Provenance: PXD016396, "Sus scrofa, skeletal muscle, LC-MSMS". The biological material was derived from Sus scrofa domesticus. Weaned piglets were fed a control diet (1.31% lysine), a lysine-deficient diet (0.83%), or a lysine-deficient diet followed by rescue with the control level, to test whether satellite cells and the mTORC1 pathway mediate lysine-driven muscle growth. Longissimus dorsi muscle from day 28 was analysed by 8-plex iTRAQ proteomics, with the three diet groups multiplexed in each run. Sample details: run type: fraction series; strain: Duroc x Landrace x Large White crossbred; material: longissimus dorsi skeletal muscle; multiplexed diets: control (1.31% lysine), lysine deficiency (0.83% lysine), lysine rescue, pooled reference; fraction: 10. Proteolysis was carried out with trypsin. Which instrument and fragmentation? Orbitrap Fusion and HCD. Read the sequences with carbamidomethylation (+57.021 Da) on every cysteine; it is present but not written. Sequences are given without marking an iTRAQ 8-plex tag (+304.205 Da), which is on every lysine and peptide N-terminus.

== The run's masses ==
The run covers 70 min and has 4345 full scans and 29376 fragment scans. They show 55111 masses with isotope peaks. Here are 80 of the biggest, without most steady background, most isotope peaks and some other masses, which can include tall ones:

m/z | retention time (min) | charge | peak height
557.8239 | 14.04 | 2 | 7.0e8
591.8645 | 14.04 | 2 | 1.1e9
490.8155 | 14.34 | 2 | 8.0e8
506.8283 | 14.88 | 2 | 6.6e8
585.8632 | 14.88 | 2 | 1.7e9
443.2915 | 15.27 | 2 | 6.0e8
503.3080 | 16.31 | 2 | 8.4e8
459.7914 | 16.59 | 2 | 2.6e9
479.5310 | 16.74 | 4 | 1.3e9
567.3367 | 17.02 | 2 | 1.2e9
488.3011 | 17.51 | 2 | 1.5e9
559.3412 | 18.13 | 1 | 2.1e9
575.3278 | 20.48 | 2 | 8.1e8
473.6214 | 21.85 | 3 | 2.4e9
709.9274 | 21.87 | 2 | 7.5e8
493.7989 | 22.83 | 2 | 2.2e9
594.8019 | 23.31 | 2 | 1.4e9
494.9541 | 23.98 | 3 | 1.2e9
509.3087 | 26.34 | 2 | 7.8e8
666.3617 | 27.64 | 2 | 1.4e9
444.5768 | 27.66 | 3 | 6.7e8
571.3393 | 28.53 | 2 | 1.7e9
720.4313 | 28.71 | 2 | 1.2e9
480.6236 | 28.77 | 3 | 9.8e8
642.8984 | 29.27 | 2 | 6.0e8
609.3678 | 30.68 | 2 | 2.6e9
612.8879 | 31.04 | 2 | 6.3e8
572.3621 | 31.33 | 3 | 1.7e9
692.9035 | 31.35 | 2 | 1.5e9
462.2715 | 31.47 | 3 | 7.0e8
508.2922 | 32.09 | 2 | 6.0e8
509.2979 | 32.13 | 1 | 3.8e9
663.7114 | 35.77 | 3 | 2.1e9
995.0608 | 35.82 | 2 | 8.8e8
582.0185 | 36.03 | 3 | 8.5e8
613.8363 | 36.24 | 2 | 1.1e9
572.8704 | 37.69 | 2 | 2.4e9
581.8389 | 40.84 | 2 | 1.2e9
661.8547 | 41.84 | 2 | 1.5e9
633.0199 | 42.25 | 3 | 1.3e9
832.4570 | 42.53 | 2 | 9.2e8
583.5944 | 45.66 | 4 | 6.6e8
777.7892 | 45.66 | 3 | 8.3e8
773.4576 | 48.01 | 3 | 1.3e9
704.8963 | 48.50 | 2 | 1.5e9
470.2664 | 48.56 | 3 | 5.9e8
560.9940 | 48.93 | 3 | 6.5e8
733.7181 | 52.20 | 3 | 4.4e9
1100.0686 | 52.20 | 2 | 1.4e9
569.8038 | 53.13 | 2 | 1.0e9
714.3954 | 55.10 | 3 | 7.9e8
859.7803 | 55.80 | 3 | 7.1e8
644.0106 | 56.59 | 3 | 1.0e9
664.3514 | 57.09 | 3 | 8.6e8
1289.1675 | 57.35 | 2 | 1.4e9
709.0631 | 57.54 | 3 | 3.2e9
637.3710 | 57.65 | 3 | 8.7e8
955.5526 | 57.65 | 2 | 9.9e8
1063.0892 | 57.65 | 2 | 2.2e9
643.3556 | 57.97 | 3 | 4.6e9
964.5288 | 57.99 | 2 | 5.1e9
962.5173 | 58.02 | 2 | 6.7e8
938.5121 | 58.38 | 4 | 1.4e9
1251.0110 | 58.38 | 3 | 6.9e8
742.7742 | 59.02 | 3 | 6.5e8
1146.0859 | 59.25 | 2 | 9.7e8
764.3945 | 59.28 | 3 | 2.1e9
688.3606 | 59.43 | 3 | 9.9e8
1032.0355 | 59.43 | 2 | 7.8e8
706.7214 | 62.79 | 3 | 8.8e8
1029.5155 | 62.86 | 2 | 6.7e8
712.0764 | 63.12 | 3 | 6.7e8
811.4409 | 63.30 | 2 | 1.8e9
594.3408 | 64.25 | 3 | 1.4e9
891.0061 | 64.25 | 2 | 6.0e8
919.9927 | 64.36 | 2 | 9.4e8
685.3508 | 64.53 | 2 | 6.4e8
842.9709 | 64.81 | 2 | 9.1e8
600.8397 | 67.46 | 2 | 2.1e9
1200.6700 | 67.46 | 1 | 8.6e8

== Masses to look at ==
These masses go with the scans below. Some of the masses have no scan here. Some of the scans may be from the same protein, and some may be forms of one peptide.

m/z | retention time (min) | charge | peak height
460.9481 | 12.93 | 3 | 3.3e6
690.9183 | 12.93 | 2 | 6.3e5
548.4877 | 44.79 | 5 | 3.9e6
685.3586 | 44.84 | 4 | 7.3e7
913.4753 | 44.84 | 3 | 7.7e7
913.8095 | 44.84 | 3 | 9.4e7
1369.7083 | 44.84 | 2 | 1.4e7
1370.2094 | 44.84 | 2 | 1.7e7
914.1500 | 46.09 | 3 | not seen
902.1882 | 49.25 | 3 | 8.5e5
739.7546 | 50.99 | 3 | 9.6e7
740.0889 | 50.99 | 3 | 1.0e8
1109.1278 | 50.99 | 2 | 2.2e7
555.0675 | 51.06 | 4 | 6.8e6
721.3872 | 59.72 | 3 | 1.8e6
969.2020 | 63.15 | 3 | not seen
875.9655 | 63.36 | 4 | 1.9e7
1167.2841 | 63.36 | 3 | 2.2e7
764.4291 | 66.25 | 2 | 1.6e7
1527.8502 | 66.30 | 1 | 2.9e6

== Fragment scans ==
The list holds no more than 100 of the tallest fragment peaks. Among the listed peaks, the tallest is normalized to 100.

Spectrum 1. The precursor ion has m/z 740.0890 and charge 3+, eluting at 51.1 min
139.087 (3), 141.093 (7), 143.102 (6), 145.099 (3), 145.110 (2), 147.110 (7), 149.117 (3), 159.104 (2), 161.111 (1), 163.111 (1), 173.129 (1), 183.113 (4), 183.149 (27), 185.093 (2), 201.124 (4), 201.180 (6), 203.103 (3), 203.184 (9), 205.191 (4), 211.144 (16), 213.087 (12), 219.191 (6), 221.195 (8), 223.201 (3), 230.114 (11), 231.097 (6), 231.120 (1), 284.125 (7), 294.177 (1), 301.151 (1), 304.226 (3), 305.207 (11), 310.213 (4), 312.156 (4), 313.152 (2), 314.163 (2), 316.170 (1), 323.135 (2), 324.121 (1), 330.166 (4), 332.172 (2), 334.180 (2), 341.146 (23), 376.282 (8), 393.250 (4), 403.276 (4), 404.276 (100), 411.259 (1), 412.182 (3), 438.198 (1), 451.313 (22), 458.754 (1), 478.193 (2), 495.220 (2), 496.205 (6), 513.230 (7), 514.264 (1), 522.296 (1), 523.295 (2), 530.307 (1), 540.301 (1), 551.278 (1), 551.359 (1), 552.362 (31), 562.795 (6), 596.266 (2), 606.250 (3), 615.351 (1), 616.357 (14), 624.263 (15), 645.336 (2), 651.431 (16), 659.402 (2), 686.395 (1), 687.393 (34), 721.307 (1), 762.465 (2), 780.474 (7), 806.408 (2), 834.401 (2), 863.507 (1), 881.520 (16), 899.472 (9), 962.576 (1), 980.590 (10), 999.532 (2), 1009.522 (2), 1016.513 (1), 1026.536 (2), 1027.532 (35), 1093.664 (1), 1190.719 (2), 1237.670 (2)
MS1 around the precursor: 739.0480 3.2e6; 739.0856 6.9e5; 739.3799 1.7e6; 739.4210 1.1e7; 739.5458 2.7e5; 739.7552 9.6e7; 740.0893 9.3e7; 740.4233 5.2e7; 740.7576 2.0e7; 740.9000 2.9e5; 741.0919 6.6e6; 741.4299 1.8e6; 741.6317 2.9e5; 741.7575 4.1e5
Putative peptide: VPDAPDQPIVTEVTK via the M+1 peak
Reliability: almost certain, 99%
Peaks accounted for:
- VT-28 internal, 173.13
- VT-18 internal, 183.11
- PI-28 internal, 183.15
- VT internal, 201.12
- TE-28 internal, 203.10
- PI internal, 211.14
- PD internal, 213.09
- TE internal, 231.10
- PDA internal, 284.13
- PIV internal, 310.21
- VTE-18 internal, 312.16
- VTE internal, 330.17
- PDQ internal, 341.15
- a1, 376.28
- b1, 404.28
- PIVT internal, 411.26
- APDQ internal, 412.18
- PDQP internal, 438.20
- y1, 451.31
- PDAPD internal, 496.21
- PIVTE internal, 540.30
- PDQPI internal, 551.28
- y2, 552.36
- b3, 616.36
- PDAPDQ internal, 624.26
- y3, 651.43
- a4, 659.40
- b4, 687.39
- y4-18, 762.47
- y4, 780.47
- y5-18, 863.51
- y5, 881.52
- b6, 899.47
- y6-18, 962.58
- y6, 980.59
- a7, 999.53
- b7-18, 1009.52
- b7, 1027.53
- y7, 1093.66
- y8, 1190.72
- b9, 1237.67

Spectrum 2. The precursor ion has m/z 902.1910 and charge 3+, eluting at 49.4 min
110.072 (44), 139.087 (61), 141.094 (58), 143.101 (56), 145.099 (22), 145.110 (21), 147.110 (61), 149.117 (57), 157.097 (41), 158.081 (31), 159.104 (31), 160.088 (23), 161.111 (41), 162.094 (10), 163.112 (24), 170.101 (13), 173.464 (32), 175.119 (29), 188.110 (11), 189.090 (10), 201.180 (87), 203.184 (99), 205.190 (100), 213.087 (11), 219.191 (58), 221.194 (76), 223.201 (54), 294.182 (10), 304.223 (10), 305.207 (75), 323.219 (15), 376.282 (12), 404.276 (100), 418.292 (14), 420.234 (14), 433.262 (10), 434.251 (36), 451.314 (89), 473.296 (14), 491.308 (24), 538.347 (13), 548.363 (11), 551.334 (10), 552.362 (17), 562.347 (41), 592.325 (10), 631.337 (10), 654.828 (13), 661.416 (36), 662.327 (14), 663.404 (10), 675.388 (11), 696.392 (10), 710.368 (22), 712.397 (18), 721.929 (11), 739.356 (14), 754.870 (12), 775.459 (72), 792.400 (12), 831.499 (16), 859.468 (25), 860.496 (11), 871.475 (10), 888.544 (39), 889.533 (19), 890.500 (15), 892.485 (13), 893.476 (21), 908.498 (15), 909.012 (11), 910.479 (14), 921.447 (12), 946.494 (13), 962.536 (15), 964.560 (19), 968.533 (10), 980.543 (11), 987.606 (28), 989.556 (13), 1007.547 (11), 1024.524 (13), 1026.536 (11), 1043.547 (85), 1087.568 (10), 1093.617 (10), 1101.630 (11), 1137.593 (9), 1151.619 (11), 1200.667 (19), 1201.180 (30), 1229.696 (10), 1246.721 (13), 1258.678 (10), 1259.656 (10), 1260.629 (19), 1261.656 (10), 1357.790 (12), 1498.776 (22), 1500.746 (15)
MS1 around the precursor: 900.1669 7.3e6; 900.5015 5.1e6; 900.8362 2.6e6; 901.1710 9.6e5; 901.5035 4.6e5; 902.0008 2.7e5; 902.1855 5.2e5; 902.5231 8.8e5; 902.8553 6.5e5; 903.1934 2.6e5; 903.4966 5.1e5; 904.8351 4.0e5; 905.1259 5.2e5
Putative peptide: VSAVNIVGQGKPSFCTK
Reliability: almost certain, 99%
Peaks accounted for:
- a1, 376.28
- b1, 404.28
- y1, 451.31
- b2-18, 473.30
- b2, 491.31
- y2, 552.36
- b3, 562.35
- b4, 661.42
- y3, 712.40
- b5, 775.46
- b11^2, 831.50
- y4, 859.47
- b6, 888.54
- y11^2, 909.01
- y5, 946.49
- b7, 987.61
- y6-17, 1026.54
- y6, 1043.55
- b10, 1229.70

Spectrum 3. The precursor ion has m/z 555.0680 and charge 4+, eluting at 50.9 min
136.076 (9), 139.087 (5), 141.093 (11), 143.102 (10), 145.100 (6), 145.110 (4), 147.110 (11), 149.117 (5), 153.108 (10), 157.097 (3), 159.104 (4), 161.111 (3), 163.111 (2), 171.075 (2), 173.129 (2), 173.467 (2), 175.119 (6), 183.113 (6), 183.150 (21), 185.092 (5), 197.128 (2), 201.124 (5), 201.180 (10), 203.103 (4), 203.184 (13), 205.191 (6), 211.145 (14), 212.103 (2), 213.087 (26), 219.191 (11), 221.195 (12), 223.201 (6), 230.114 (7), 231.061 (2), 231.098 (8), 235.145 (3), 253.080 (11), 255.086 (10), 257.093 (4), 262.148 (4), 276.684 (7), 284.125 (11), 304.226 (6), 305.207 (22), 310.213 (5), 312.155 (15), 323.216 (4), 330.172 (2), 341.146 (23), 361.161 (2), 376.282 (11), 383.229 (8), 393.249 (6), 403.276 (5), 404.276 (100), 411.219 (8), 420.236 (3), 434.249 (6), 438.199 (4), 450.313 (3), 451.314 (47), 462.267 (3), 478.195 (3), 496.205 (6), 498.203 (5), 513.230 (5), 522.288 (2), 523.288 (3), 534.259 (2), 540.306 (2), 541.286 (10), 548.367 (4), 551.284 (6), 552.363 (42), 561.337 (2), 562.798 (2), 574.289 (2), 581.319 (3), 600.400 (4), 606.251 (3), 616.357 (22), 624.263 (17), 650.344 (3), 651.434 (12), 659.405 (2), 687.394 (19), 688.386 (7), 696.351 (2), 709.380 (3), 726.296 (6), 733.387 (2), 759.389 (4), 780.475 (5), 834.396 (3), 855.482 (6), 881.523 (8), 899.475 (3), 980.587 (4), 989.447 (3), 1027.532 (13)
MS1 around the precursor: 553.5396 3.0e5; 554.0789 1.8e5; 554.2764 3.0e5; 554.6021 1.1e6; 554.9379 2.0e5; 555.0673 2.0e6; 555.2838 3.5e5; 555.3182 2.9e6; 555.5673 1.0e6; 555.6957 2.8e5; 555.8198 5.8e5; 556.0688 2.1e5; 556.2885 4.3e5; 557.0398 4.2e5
Putative peptide: VPDAPDQPIVTEVTK
Reliability: almost certain, 99%
Peaks accounted for:
- y2^2, 276.68
- PDA internal, 284.13
- PIV internal, 310.21
- PDQ internal, 341.15
- a1, 376.28
- b1, 404.28
- PDQP internal, 438.20
- y1, 451.31
- PDAPD internal, 496.21
- y2, 552.36
- b3, 616.36
- PDAPDQ internal, 624.26
- PDQPIV internal, 650.34
- y3, 651.43
- b4, 687.39
- y4, 780.48
- y5, 881.52
- b6, 899.48
- y6, 980.59
- b7, 1027.53

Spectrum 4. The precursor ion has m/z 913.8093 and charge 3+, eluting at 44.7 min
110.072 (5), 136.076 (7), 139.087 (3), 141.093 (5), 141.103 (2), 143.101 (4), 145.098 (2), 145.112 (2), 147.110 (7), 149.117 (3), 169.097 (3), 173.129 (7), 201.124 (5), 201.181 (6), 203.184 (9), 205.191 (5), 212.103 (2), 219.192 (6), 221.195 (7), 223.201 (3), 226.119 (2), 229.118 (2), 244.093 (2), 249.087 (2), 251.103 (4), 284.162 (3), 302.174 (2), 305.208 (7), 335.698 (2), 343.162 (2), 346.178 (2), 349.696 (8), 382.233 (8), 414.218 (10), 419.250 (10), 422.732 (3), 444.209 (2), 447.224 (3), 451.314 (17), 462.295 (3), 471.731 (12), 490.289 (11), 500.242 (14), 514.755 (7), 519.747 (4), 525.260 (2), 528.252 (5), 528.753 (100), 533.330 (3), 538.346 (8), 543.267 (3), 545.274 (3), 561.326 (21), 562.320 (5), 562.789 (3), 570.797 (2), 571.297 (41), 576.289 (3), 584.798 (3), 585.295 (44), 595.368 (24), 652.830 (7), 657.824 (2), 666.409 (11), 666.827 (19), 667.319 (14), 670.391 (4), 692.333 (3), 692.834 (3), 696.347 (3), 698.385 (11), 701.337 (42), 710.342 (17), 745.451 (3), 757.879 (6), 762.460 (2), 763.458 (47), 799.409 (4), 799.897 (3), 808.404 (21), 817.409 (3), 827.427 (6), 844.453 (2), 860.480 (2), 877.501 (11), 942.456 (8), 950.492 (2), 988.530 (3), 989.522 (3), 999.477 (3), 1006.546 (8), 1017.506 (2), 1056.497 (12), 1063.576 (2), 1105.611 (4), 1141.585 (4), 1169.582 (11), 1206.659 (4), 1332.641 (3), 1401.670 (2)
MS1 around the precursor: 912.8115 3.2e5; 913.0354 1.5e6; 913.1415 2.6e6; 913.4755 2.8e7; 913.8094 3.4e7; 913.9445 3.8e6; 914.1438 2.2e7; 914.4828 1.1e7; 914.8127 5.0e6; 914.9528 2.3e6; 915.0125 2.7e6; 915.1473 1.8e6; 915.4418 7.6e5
Putative peptide: NAAHEDGGIYSLTVENPAGSK via the M+1 peak
Reliability: almost certain, 99%
Peaks accounted for:
- immonium H, 110.07
- immonium Y, 136.08
- PA-28 internal, 141.10
- PA internal, 169.10
- SL-28 internal, 173.13
- SL internal, 201.12
- NP internal, 212.10
- PAG internal, 226.12
- VE internal, 229.12
- EN internal, 244.09
- YS internal, 251.10
- VEN internal, 343.16
- b4^2, 349.70
- y5^2, 382.23
- b5^2, 414.22
- b1, 419.25
- TVEN internal, 444.21
- y1, 451.31
- a2, 462.30
- b6^2, 471.73
- b2, 490.29
- b7^2, 500.24
- b8-18^2, 519.75
- b8^2, 528.75
- a3, 533.33
- y2, 538.35
- b3, 561.33
- b9-18^2, 576.29
- b9^2, 585.30
- y3, 595.37
- b10-18^2, 657.82
- y4, 666.41
- b10^2, 666.83
- a4, 670.39
- b4, 698.39
- b11-18^2, 701.34
- b11^2, 710.34
- y5-18, 745.45
- b12-18^2, 757.88
- y5, 763.46
- b13-18^2, 808.40
- b13^2, 817.41
- b5, 827.43
- y6-17, 860.48
- y6, 877.50
- b6, 942.46
- y7-18, 988.53
- y7-17, 989.52
- b7, 999.48
- y7, 1006.55
- b8, 1056.50
- y8, 1105.61
- a9, 1141.59
- b9, 1169.58
- y9, 1206.66
- b10, 1332.64
- b11-18, 1401.67

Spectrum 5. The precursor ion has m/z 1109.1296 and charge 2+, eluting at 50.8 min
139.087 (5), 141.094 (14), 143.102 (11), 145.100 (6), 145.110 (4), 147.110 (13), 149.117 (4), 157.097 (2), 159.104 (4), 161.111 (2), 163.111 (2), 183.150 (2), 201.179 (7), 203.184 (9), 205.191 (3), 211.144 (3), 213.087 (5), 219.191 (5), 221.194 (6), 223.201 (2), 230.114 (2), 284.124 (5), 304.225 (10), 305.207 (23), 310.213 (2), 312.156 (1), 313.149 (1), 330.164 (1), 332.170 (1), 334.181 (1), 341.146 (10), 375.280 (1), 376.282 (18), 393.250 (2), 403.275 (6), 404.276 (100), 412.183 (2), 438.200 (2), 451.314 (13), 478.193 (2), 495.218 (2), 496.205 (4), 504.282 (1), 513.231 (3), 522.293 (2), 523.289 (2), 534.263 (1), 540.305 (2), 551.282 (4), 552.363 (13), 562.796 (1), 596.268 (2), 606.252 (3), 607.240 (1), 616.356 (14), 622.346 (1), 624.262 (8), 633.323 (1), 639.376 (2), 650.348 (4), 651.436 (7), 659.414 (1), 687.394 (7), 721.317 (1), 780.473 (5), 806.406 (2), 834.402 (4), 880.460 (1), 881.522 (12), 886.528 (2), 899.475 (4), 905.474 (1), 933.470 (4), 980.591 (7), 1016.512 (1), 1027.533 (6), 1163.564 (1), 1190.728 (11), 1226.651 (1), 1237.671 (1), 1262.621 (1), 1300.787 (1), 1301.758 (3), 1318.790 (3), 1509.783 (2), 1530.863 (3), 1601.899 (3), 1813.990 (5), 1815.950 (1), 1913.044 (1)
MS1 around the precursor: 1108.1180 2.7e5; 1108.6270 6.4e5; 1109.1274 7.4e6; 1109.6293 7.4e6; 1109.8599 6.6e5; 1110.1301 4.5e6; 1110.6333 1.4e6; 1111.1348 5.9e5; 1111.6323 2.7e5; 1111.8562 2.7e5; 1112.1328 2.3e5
The same neutral mass as scan 3, at another charge and at about the same time. Shared peaks include scan 3's b6, b7, y1, y2, y3, y4, y5 and y6.
Putative peptide: VPDAPDQPIVTEVTK
Reliability: almost certain, 99%
Peaks accounted for:
- PI-28 internal, 183.15
- PI internal, 211.14
- PD internal, 213.09
- PDA internal, 284.12
- PIV internal, 310.21
- VTE-18 internal, 312.16
- VTE internal, 330.16
- PDQ internal, 341.15
- a1, 376.28
- b1, 404.28
- APDQ internal, 412.18
- PDQP internal, 438.20
- y1, 451.31
- PDAPD internal, 496.21
- PIVTE internal, 540.31
- PDQPI internal, 551.28
- y2, 552.36
- b3, 616.36
- PDAPDQ internal, 624.26
- PDQPIV internal, 650.35
- y3, 651.44
- b4, 687.39
- y4, 780.47
- y5, 881.52
- b6, 899.48
- y6, 980.59
- b7, 1027.53
- y8, 1190.73
- b9, 1237.67
- y9-18, 1300.79
- y9-17, 1301.76
- y9, 1318.79
- y11, 1530.86
- y12, 1601.90
- y14, 1813.99

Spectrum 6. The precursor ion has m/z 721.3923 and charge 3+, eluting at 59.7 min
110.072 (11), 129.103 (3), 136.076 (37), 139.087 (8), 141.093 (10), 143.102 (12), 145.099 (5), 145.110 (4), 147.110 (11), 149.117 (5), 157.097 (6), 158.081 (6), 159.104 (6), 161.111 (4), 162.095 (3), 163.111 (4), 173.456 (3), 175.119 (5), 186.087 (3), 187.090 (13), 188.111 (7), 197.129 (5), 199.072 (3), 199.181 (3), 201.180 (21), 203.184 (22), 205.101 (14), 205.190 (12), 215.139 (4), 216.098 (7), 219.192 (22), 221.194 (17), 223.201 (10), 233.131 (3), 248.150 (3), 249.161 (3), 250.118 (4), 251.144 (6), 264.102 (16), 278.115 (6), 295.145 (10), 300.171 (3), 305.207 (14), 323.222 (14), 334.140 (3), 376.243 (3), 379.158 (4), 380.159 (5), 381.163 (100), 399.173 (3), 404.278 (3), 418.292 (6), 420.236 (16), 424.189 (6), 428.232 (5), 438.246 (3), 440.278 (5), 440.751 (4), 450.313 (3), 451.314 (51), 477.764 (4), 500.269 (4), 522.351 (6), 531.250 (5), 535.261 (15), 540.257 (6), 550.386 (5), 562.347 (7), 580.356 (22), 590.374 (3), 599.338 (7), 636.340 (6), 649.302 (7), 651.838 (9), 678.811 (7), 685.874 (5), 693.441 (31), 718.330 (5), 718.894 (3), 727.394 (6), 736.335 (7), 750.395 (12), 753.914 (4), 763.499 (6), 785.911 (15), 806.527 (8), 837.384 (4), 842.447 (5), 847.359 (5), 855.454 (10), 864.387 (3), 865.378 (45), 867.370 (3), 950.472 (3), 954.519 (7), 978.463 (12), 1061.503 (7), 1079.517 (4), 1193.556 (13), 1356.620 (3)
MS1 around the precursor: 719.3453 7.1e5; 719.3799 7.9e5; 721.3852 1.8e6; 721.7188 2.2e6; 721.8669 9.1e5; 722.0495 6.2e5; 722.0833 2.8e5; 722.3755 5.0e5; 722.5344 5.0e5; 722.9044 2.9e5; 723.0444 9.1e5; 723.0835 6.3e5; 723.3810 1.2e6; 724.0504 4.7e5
Putative peptide: DDGGSEITNYILEK
Reliability: about even, 45%
Lower-ranked matches: DDGGSEITNYIIEK, about even, 45%
I/L variants: identical fragment masses.
Peaks accounted for (first sequence):
- immonium Y, 136.08
- TNY internal, 379.16
- b1, 420.24
- y1, 451.31
- b2, 535.26
- y2-18, 562.35
- y2, 580.36
- b4, 649.30
- y3, 693.44
- b5-18, 718.33
- b5, 736.34
- y4, 806.53
- a6, 837.38
- b6-18, 847.36
- b6, 865.38
- a7, 950.47
- b7, 978.46
- b8-18, 1061.50
- b8, 1079.52
- b9, 1193.56
- b10, 1356.62

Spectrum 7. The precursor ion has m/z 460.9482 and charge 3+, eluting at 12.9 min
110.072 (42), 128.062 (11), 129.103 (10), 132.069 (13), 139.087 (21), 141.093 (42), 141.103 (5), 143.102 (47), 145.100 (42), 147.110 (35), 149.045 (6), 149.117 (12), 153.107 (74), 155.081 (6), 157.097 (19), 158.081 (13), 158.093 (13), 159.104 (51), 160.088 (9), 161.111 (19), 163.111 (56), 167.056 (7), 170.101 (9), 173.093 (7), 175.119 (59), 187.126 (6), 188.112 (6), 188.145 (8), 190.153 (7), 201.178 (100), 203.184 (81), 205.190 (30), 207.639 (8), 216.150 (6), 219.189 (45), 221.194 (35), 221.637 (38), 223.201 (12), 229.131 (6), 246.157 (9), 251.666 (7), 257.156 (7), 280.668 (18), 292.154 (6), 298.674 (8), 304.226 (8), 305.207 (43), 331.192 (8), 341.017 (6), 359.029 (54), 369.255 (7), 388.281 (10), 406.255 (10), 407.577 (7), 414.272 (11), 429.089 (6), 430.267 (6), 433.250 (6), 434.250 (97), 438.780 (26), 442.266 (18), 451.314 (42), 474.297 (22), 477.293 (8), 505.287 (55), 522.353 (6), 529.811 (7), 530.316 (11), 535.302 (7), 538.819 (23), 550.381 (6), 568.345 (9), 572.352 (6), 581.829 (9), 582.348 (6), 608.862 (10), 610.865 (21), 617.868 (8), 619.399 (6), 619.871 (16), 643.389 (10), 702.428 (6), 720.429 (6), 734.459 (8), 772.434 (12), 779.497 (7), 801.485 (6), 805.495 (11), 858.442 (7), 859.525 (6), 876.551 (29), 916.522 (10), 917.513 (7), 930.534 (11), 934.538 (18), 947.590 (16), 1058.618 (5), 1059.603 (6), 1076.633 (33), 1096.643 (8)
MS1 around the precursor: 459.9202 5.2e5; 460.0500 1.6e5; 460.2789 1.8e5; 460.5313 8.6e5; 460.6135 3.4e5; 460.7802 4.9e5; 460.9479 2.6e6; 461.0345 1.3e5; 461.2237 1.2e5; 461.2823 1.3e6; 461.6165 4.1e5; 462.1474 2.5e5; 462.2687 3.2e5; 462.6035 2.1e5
Putative peptide: EAPTKAR
Reliability: highly likely, 95%
Peaks accounted for:
- y1-17, 158.09
- y1, 175.12
- y2-17, 229.13
- y2, 246.16
- a1, 406.26
- y5-17^2, 430.27
- b1, 434.25
- y5^2, 438.78
- y6^2, 474.30
- a2, 477.29
- b2, 505.29
- b5^2, 568.35
- y4, 779.50
- y5-17, 859.53
- y5, 876.55
- y6, 947.59

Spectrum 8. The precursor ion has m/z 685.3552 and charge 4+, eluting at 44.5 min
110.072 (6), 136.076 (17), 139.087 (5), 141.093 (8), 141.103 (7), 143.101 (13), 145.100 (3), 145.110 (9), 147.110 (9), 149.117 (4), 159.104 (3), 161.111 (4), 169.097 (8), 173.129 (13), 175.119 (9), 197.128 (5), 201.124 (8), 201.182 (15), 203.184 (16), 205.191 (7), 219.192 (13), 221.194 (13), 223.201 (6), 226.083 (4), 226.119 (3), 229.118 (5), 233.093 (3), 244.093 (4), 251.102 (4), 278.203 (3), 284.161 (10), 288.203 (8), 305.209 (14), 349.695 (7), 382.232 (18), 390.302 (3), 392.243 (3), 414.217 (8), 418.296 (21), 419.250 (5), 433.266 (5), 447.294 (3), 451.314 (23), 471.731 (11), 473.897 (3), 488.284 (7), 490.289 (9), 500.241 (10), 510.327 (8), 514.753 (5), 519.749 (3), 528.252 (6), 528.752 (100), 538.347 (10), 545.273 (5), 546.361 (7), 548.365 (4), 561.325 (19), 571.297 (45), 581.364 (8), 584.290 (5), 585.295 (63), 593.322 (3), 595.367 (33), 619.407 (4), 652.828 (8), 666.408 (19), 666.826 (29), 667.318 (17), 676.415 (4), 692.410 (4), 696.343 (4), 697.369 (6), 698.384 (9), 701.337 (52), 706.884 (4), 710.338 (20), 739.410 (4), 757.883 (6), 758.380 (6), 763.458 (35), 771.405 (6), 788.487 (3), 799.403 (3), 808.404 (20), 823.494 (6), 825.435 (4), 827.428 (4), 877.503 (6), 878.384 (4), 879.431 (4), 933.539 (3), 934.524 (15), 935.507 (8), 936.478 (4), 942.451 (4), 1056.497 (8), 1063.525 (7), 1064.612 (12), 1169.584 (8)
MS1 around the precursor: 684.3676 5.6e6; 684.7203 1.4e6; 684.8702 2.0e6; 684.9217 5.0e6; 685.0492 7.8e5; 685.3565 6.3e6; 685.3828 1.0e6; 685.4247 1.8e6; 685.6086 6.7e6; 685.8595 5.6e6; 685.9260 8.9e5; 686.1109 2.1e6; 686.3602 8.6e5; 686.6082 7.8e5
Putative peptide: NAAHEDGGIYSLTVENPAGSK
Reliability: almost certain, 99%
Peaks accounted for:
- immonium H, 110.07
- immonium Y, 136.08
- PA-28 internal, 141.10
- PA internal, 169.10
- SL-28 internal, 173.13
- SL internal, 201.12
- EN-18 internal, 226.08
- PAG internal, 226.12
- VE internal, 229.12
- YS-18 internal, 233.09
- EN internal, 244.09
- YS internal, 251.10
- whole tag, 305.21
- b4^2, 349.70
- y5^2, 382.23
- b5^2, 414.22
- b1, 419.25
- y1, 451.31
- b6^2, 471.73
- b2, 490.29
- b7^2, 500.24
- b8-18^2, 519.75
- b8^2, 528.75
- y2, 538.35
- y18^4, 545.27
- b3, 561.33
- b9^2, 585.30
- y3, 595.37
- y4, 666.41
- b10^2, 666.83
- b4, 698.38
- b11-18^2, 701.34
- b11^2, 710.34
- b12-18^2, 757.88
- b12-18^2 iso1, 758.38
- y5, 763.46
- b13-18^2, 808.40
- b5, 827.43
- y6, 877.50
- b6, 942.45
- b8, 1056.50
- b18-18^2, 1063.53
- b9, 1169.58

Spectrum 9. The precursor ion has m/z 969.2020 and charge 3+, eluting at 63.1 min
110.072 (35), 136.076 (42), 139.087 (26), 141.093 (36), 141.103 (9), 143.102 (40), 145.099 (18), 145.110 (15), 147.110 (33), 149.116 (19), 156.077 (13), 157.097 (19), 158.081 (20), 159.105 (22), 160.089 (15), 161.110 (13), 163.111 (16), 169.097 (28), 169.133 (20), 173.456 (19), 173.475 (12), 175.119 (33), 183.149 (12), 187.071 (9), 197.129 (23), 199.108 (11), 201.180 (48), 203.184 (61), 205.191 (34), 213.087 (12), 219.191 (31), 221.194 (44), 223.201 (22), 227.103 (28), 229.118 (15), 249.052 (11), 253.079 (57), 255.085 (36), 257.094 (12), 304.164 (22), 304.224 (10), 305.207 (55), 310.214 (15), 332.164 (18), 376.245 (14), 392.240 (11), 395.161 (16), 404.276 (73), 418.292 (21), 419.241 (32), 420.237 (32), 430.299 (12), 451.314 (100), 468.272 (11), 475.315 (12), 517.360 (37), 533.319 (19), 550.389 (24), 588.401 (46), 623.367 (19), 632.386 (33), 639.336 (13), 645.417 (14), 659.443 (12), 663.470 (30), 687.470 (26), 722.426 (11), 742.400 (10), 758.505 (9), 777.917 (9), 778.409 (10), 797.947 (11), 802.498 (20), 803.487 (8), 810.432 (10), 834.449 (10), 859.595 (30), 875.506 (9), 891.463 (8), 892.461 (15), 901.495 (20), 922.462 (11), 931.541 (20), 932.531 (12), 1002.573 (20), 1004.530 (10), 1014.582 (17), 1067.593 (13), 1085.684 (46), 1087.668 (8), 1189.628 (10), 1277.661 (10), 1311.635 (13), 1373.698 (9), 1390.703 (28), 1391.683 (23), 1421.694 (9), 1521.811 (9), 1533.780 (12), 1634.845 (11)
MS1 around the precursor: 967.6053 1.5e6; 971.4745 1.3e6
Putative peptide: VLAVN[Deamidated]EAGESDPAYVPEPVLVK
Reliability: almost certain, 99%
Peaks accounted for:
- immonium Y, 136.08
- PVL internal, 310.21
- b1, 404.28
- y5^2, 430.30
- y1, 451.31
- b2, 517.36
- y2, 550.39
- b3, 588.40
- y3, 663.47
- b4, 687.47
- b5, 802.50
- y5, 859.60
- b6, 931.54
- b7, 1002.57
- y7, 1085.68
- b11, 1390.70

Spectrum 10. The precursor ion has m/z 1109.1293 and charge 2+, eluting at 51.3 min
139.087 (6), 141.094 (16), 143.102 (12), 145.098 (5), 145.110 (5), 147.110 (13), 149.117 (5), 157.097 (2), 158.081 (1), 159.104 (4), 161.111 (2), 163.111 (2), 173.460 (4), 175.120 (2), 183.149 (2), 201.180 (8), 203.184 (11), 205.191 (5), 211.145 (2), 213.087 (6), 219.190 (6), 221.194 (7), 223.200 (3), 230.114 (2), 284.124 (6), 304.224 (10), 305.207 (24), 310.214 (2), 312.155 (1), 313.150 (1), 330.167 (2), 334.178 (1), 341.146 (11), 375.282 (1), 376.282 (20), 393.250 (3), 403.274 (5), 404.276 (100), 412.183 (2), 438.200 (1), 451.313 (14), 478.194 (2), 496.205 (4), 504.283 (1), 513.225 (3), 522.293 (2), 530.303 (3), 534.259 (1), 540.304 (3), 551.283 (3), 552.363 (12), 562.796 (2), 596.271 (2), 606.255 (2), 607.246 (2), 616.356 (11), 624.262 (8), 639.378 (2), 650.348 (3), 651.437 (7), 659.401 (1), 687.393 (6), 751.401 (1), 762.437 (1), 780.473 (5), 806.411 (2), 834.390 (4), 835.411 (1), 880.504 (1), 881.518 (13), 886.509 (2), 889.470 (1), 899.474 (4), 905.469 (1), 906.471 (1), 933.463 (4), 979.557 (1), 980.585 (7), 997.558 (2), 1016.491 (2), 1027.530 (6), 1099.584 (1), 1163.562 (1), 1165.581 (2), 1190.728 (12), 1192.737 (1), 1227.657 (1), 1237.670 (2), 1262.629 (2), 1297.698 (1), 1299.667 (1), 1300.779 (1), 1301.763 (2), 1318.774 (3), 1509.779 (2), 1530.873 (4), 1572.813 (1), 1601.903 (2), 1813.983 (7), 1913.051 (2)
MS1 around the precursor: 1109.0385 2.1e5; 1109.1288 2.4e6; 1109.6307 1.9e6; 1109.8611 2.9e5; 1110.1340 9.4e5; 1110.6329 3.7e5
The same precursor as scan 5 and at about the same time. Shared peaks include that scan's y4, y5, y6, y8, y9, y11, y12 and y14.
Putative peptide: VPDAPDQPIVTEVTK
Reliability: almost certain, 99%
Peaks accounted for:
- PI-28 internal, 183.15
- PI internal, 211.15
- PD internal, 213.09
- PDA internal, 284.12
- PIV internal, 310.21
- VTE-18 internal, 312.16
- VTE internal, 330.17
- PDQ internal, 341.15
- a1, 376.28
- b1, 404.28
- APDQ internal, 412.18
- y1, 451.31
- PDAPD internal, 496.21
- PDQPI internal, 551.28
- y2, 552.36
- b3, 616.36
- PDAPDQ internal, 624.26
- PDQPIV internal, 650.35
- y3, 651.44
- a4, 659.40
- b4, 687.39
- y4, 780.47
- y5, 881.52
- b6, 899.47
- y6, 980.59
- b7, 1027.53
- y8, 1190.73
- b9, 1237.67
- y9-18, 1300.78
- y9-17, 1301.76
- y9, 1318.77
- y11, 1530.87
- y12, 1601.90
- y14, 1813.98

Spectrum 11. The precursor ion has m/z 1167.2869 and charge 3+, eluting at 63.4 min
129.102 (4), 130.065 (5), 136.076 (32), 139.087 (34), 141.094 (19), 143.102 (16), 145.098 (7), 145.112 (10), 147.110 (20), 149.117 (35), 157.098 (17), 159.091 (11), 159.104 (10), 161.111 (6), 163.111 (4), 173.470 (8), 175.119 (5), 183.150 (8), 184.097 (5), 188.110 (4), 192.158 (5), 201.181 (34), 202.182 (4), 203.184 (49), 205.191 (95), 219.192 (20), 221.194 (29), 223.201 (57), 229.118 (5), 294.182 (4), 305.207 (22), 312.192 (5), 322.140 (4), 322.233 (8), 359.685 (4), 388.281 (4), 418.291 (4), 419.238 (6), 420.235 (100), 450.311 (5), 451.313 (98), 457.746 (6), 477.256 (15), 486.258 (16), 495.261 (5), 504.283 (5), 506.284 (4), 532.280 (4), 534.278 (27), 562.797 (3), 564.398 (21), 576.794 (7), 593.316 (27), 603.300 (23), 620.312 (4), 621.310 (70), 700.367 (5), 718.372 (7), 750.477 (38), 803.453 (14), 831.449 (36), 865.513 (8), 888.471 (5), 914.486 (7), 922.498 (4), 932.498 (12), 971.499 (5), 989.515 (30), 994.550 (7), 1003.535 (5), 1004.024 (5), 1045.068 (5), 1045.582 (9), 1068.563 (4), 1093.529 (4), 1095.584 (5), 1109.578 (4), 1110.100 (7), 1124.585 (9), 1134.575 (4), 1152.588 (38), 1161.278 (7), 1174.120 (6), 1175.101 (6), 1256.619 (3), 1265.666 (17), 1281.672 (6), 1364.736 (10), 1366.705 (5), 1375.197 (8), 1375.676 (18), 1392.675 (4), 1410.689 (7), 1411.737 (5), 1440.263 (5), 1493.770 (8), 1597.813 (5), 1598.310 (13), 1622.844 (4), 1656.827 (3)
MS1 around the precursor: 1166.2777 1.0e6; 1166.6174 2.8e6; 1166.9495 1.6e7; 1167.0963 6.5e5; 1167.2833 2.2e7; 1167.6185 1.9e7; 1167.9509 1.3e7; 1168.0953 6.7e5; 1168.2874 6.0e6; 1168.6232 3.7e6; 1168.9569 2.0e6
Putative peptide: DGGSPITGYLVEYKEEGTEDWIK via the M+1 peak
Reliability: almost certain, 99%
Peaks accounted for:
- immonium Y, 136.08
- immonium W, 159.09
- VE internal, 229.12
- PIT-18 internal, 294.18
- PIT internal, 312.19
- TGY internal, 322.14
- b1, 420.24
- y1, 451.31
- b2, 477.26
- a3, 506.28
- b3, 534.28
- y2, 564.40
- a4, 593.32
- b4-18, 603.30
- b4, 621.31
- b5-18, 700.37
- b5, 718.37
- y3, 750.48
- a6, 803.45
- b6, 831.45
- y4, 865.51
- b7-18, 914.49
- b7, 932.50
- b8-18, 971.50
- b8, 989.52
- y5, 994.55
- y11^2, 1003.54
- b14^2, 1045.07
- y6, 1095.58
- b15^2, 1109.58
- a9, 1124.59
- b9-18, 1134.58
- b9, 1152.59
- p-17^3, 1161.28
- b16^2, 1174.12
- b10, 1265.67
- y8, 1281.67
- b11, 1364.74
- b20^2, 1375.20
- y9-18, 1392.68
- y9, 1410.69
- b12, 1493.77
- b13, 1656.83

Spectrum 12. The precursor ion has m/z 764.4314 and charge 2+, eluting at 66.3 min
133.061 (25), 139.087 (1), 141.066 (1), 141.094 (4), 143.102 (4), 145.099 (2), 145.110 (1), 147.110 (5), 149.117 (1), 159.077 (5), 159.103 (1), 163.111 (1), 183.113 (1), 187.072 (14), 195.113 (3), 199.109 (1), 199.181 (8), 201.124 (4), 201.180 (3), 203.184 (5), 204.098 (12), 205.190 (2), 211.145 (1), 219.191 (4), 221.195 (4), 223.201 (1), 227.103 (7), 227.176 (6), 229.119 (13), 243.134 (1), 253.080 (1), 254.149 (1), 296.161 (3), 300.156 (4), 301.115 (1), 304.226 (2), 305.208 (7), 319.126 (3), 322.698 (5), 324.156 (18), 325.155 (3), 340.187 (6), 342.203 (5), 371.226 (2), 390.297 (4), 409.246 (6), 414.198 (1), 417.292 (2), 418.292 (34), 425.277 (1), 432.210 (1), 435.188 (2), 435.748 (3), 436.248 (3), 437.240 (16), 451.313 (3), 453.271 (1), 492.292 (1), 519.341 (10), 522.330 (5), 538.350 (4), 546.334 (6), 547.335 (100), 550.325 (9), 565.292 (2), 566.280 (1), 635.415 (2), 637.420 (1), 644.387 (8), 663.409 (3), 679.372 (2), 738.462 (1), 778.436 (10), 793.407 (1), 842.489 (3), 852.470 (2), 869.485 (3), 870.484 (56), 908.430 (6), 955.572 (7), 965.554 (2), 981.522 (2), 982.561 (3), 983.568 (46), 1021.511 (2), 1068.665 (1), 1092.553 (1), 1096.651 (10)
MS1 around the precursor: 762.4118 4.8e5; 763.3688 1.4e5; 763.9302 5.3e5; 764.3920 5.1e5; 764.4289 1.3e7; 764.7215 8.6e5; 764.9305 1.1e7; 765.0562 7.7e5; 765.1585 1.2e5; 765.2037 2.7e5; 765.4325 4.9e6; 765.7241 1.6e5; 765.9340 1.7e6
Putative peptide: LEPPELILDAN
Reliability: almost certain, 99%
Peaks accounted for:
- y1, 133.06
- y2-17, 187.07
- PP internal, 195.11
- EP-28 internal, 199.11
- LI-28 internal, 199.18
- LD-28 internal, 201.12
- y2, 204.10
- EP internal, 227.10
- LI internal, 227.18
- LD internal, 229.12
- EL internal, 243.13
- LDA internal, 300.16
- y3-18, 301.12
- y3, 319.13
- EPP internal, 324.16
- PEL internal, 340.19
- ILD internal, 342.20
- a1, 390.30
- y4-18, 414.20
- b1, 418.29
- y4, 432.21
- PPEL internal, 437.24
- PELI internal, 453.27
- a2, 519.34
- b2, 547.34
- PPELI internal, 550.33
- b3, 644.39
- PPELIL internal, 663.41
- a5, 842.49
- b5-18, 852.47
- b5, 870.48
- a6, 955.57
- b6-18, 965.55
- y9, 981.52
- b6, 983.57
- y10-18, 1092.55
- b7, 1096.65

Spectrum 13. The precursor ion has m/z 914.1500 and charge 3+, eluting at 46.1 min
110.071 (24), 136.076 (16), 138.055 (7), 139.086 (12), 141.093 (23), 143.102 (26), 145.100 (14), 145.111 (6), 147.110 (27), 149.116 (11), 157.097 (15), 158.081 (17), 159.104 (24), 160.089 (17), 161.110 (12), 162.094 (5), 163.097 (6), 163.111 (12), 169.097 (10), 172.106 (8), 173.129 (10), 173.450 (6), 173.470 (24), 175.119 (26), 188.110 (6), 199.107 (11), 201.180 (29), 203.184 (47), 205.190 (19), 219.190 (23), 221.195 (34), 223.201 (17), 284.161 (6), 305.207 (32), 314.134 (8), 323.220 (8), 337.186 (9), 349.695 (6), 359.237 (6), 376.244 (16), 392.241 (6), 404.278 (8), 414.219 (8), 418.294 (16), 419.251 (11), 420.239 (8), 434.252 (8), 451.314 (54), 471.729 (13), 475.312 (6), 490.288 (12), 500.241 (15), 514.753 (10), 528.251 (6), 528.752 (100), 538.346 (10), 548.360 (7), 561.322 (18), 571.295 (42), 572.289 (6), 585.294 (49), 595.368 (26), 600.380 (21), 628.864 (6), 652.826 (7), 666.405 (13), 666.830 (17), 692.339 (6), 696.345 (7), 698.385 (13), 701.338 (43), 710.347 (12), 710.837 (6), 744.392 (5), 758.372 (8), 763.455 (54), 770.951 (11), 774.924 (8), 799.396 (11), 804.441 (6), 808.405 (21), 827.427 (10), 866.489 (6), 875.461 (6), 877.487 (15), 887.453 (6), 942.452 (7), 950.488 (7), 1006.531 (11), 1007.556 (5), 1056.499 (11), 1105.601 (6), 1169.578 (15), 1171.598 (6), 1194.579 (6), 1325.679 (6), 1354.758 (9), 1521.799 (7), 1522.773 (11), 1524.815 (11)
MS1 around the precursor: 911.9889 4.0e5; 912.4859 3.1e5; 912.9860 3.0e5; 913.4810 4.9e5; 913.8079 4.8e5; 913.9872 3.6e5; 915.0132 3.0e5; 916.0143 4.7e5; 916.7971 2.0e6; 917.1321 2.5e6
Putative peptide: NAAHEDGGIYSLTVENPAGSK via the M+2 peak
Reliability: almost certain, 99%
Peaks accounted for:
- immonium H, 110.07
- immonium Y, 136.08
- b4^2, 349.70
- b5^2, 414.22
- b1, 419.25
- y1, 451.31
- b6^2, 471.73
- b2, 490.29
- b7^2, 500.24
- b8^2, 528.75
- y2, 538.35
- b3, 561.32
- b9^2, 585.29
- y3, 595.37
- y4, 666.41
- b10^2, 666.83
- b4, 698.39
- b11-18^2, 701.34
- b11^2, 710.35
- b12-17^2, 758.37
- y5, 763.46
- b13-18^2, 808.41
- b5, 827.43
- y6, 877.49
- b6, 942.45
- y7, 1006.53
- b8, 1056.50
- y8, 1105.60
- b9, 1169.58

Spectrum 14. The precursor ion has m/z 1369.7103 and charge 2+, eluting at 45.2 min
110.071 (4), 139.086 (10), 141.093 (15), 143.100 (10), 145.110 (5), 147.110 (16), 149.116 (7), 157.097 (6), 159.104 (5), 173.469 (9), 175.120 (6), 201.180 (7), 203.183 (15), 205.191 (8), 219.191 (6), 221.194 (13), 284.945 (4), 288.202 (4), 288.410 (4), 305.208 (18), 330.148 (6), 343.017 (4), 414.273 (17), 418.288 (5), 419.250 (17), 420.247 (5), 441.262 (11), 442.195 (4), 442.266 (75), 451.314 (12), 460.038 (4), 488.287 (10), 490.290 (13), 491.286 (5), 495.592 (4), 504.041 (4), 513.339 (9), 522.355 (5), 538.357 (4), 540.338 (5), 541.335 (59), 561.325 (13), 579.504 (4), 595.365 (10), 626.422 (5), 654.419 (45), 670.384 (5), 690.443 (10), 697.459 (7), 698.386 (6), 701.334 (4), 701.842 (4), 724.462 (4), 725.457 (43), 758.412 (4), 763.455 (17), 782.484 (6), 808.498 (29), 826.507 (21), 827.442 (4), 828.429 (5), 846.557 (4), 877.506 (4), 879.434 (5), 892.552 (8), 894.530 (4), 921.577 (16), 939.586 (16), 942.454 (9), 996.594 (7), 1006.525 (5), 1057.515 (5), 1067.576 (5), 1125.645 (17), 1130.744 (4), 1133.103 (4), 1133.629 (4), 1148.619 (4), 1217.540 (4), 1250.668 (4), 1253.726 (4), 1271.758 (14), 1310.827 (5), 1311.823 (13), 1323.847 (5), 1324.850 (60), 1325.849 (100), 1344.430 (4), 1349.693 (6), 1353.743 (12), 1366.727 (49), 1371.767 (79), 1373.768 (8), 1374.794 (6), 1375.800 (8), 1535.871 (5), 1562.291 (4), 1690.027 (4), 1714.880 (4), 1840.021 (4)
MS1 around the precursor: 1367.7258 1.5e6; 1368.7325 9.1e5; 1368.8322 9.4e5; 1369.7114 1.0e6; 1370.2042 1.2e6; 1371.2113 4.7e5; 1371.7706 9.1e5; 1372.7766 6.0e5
Same neutral mass as scan 8, at another charge. Recurring here: that scan's b2, b3, b4, b6, y1, y3, y5 and y6.
Putative peptide: NAAHEDGGIYSLTVENPAGSK
Reliability: highly likely, 90%
Peaks accounted for:
- immonium H, 110.07
- b1, 419.25
- y1, 451.31
- b2, 490.29
- b3, 561.33
- y3, 595.37
- b4, 698.39
- b11-18^2, 701.33
- b11-18^2 iso1, 701.84
- y5, 763.46
- y6, 877.51
- b6, 942.45
- y7, 1006.53
- b14-18, 1714.88

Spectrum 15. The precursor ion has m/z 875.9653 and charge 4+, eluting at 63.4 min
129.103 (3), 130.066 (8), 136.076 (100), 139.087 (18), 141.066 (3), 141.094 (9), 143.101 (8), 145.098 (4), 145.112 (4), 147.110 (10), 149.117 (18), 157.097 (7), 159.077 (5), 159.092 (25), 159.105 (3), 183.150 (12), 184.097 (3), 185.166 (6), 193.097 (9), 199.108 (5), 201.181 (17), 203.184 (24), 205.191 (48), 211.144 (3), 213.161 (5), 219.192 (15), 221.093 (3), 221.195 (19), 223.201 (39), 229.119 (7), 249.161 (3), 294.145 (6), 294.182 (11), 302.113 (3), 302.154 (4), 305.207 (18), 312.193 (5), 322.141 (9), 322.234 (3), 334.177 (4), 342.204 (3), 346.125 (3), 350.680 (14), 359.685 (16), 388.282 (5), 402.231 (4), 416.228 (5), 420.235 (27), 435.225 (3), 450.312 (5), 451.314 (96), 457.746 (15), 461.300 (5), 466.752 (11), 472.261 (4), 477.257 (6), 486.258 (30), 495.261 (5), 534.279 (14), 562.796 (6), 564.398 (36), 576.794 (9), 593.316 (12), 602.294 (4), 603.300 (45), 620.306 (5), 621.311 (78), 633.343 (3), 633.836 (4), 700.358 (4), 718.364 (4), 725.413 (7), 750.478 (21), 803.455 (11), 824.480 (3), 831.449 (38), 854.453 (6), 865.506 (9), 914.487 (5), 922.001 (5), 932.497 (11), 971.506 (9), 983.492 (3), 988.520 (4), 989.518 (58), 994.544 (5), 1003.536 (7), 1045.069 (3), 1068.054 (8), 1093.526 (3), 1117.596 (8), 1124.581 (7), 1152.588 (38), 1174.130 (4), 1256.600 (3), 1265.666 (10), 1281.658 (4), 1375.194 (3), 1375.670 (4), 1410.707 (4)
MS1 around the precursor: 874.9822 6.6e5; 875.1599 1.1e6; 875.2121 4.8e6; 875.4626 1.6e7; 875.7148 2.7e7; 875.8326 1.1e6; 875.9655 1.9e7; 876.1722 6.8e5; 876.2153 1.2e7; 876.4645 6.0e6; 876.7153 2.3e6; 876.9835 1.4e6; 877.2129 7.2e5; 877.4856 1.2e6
Putative peptide: DGGSPITGYLVEYKEEGTEDWIK via the M+2 peak
Reliability: almost certain, 99%
Peaks accounted for:
- immonium Y, 136.08
- TG-18 internal, 141.07
- TG internal, 159.08
- immonium W, 159.09
- PI-28 internal, 183.15
- LV-28 internal, 185.17
- GY-28 internal, 193.10
- PI internal, 211.14
- LV internal, 213.16
- GY internal, 221.09
- VE internal, 229.12
- PIT-18 internal, 294.18
- DW internal, 302.11
- PIT internal, 312.19
- TGY internal, 322.14
- GYL internal, 334.18
- TED internal, 346.13
- b1, 420.24
- ITGY internal, 435.23
- y1, 451.31
- b2, 477.26
- b3, 534.28
- y2, 564.40
- a4, 593.32
- b4-18, 603.30
- b4, 621.31
- b5-18, 700.36
- b5, 718.36
- EYK internal, 725.41
- y3, 750.48
- a6, 803.46
- VEYK internal, 824.48
- b6, 831.45
- EYKE internal, 854.45
- y4, 865.51
- b7-18, 914.49
- y10^2, 922.00
- b7, 932.50
- b8-18, 971.51
- b8, 989.52
- y5, 994.54
- y11^2, 1003.54
- b14^2, 1045.07
- y12^2, 1068.05
- y13^2, 1117.60
- a9, 1124.58
- b9, 1152.59
- b16^2, 1174.13
- b10, 1265.67
- y8, 1281.66
- b20^2, 1375.19
- y9, 1410.71

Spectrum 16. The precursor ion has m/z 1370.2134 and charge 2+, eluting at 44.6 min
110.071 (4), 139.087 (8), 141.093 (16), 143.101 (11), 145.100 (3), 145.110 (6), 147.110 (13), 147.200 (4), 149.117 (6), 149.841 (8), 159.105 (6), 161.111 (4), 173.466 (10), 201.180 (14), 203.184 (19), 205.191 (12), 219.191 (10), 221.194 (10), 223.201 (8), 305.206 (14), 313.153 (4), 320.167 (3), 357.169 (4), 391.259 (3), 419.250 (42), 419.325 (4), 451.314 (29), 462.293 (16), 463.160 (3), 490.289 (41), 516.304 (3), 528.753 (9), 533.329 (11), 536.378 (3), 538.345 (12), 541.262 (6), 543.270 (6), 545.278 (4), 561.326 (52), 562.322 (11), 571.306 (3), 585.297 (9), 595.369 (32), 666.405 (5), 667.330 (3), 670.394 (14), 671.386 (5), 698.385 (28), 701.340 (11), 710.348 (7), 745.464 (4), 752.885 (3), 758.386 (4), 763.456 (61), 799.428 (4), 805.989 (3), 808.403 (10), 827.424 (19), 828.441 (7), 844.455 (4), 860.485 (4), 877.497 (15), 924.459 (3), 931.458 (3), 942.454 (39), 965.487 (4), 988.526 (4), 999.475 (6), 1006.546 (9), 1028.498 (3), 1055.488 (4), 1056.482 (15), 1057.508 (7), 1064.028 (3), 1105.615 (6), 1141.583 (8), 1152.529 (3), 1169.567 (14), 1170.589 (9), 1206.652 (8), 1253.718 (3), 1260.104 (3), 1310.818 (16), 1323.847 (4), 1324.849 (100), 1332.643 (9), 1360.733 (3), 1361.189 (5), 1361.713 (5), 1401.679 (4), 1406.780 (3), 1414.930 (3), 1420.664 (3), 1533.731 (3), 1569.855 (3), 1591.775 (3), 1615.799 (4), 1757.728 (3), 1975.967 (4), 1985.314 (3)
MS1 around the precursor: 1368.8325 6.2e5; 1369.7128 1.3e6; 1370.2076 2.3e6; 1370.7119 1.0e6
Putative peptide: NAAHEDGGIYSLTVENPAGSK via the M+1 peak
Reliability: almost certain, 99%
Peaks accounted for:
- immonium H, 110.07
- a1, 391.26
- b1, 419.25
- y1, 451.31
- a2, 462.29
- b2, 490.29
- a3, 533.33
- y2, 538.35
- b3, 561.33
- y3, 595.37
- y4, 666.41
- a4, 670.39
- b4, 698.39
- b11-18^2, 701.34
- b11^2, 710.35
- y5, 763.46
- a5, 799.43
- b13-18^2, 808.40
- b5, 827.42
- y6-17, 860.49
- y6, 877.50
- b15^2, 931.46
- b6, 942.45
- y7-18, 988.53
- b7, 999.48
- y7, 1006.55
- b17-17^2, 1028.50
- b8, 1056.48
- b18-17^2, 1064.03
- y8, 1105.62
- a9, 1141.58
- b9, 1169.57
- y9, 1206.65
- b10, 1332.64
- p-17^2, 1361.19
- b11-18, 1401.68
- y11, 1406.78
- y12, 1569.86
- b13-18, 1615.80
- b16, 1975.97

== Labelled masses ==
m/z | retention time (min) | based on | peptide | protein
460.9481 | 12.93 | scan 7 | EAPTKAR | Titin (A0A480SN35)
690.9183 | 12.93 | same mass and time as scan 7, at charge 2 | EAPTKAR | Titin (A0A480SN35)
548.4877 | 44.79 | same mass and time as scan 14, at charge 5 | NAAHEDGGIYSLTVENPAGSK | Titin (A0A480SN35)
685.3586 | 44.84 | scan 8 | NAAHEDGGIYSLTVENPAGSK | Titin (A0A480SN35)
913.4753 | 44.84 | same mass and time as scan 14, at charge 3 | NAAHEDGGIYSLTVENPAGSK | Titin (A0A480SN35)
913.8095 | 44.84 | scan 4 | NAAHEDGGIYSLTVENPAGSK via the M+1 peak | Titin (A0A480SN35)
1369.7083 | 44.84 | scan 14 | NAAHEDGGIYSLTVENPAGSK | Titin (A0A480SN35)
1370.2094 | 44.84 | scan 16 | NAAHEDGGIYSLTVENPAGSK via the M+1 peak | Titin (A0A480SN35)
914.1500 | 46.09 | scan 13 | NAAHEDGGIYSLTVENPAGSK via the M+2 peak | Titin (A0A480SN35)
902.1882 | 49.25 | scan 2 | VSAVNIVGQGKPSFCTK | Titin (A0A480SN35)
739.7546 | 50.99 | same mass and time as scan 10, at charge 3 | VPDAPDQPIVTEVTK | Titin (A0A480SN35)
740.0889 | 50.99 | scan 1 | VPDAPDQPIVTEVTK via the M+1 peak | Titin (A0A480SN35)
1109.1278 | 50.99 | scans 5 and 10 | VPDAPDQPIVTEVTK | Titin (A0A480SN35)
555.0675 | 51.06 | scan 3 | VPDAPDQPIVTEVTK | Titin (A0A480SN35)
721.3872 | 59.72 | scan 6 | DDGGSEITNYILEK (I or L uncertain) | Titin (A0A480SN35)
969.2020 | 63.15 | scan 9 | VLAVN[Deamidated]EAGESDPAYVPEPVLVK | Titin (A0A480SN35)
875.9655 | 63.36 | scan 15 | DGGSPITGYLVEYKEEGTEDWIK via the M+2 peak | Titin (A0A480SN35)
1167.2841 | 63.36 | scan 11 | DGGSPITGYLVEYKEEGTEDWIK via the M+1 peak | Titin (A0A480SN35)
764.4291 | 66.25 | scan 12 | LEPPELILDAN | Titin (A0A480SN35)
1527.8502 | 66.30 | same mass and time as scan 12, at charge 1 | LEPPELILDAN | Titin (A0A480SN35)

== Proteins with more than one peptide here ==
- Scans 1, 2, 3, 4, 5, 6, 7, 8, 9, 10, 11, 12, 13, 14, 15 and 16: 8 peptides of Titin (A0A480SN35). These scans cover residues 11566-11582, 11713-11726, 11786-11800, 11964-11985, 11988-11998, 12033-12039, 12053-12073 and 12211-12233 of its 28113 residues.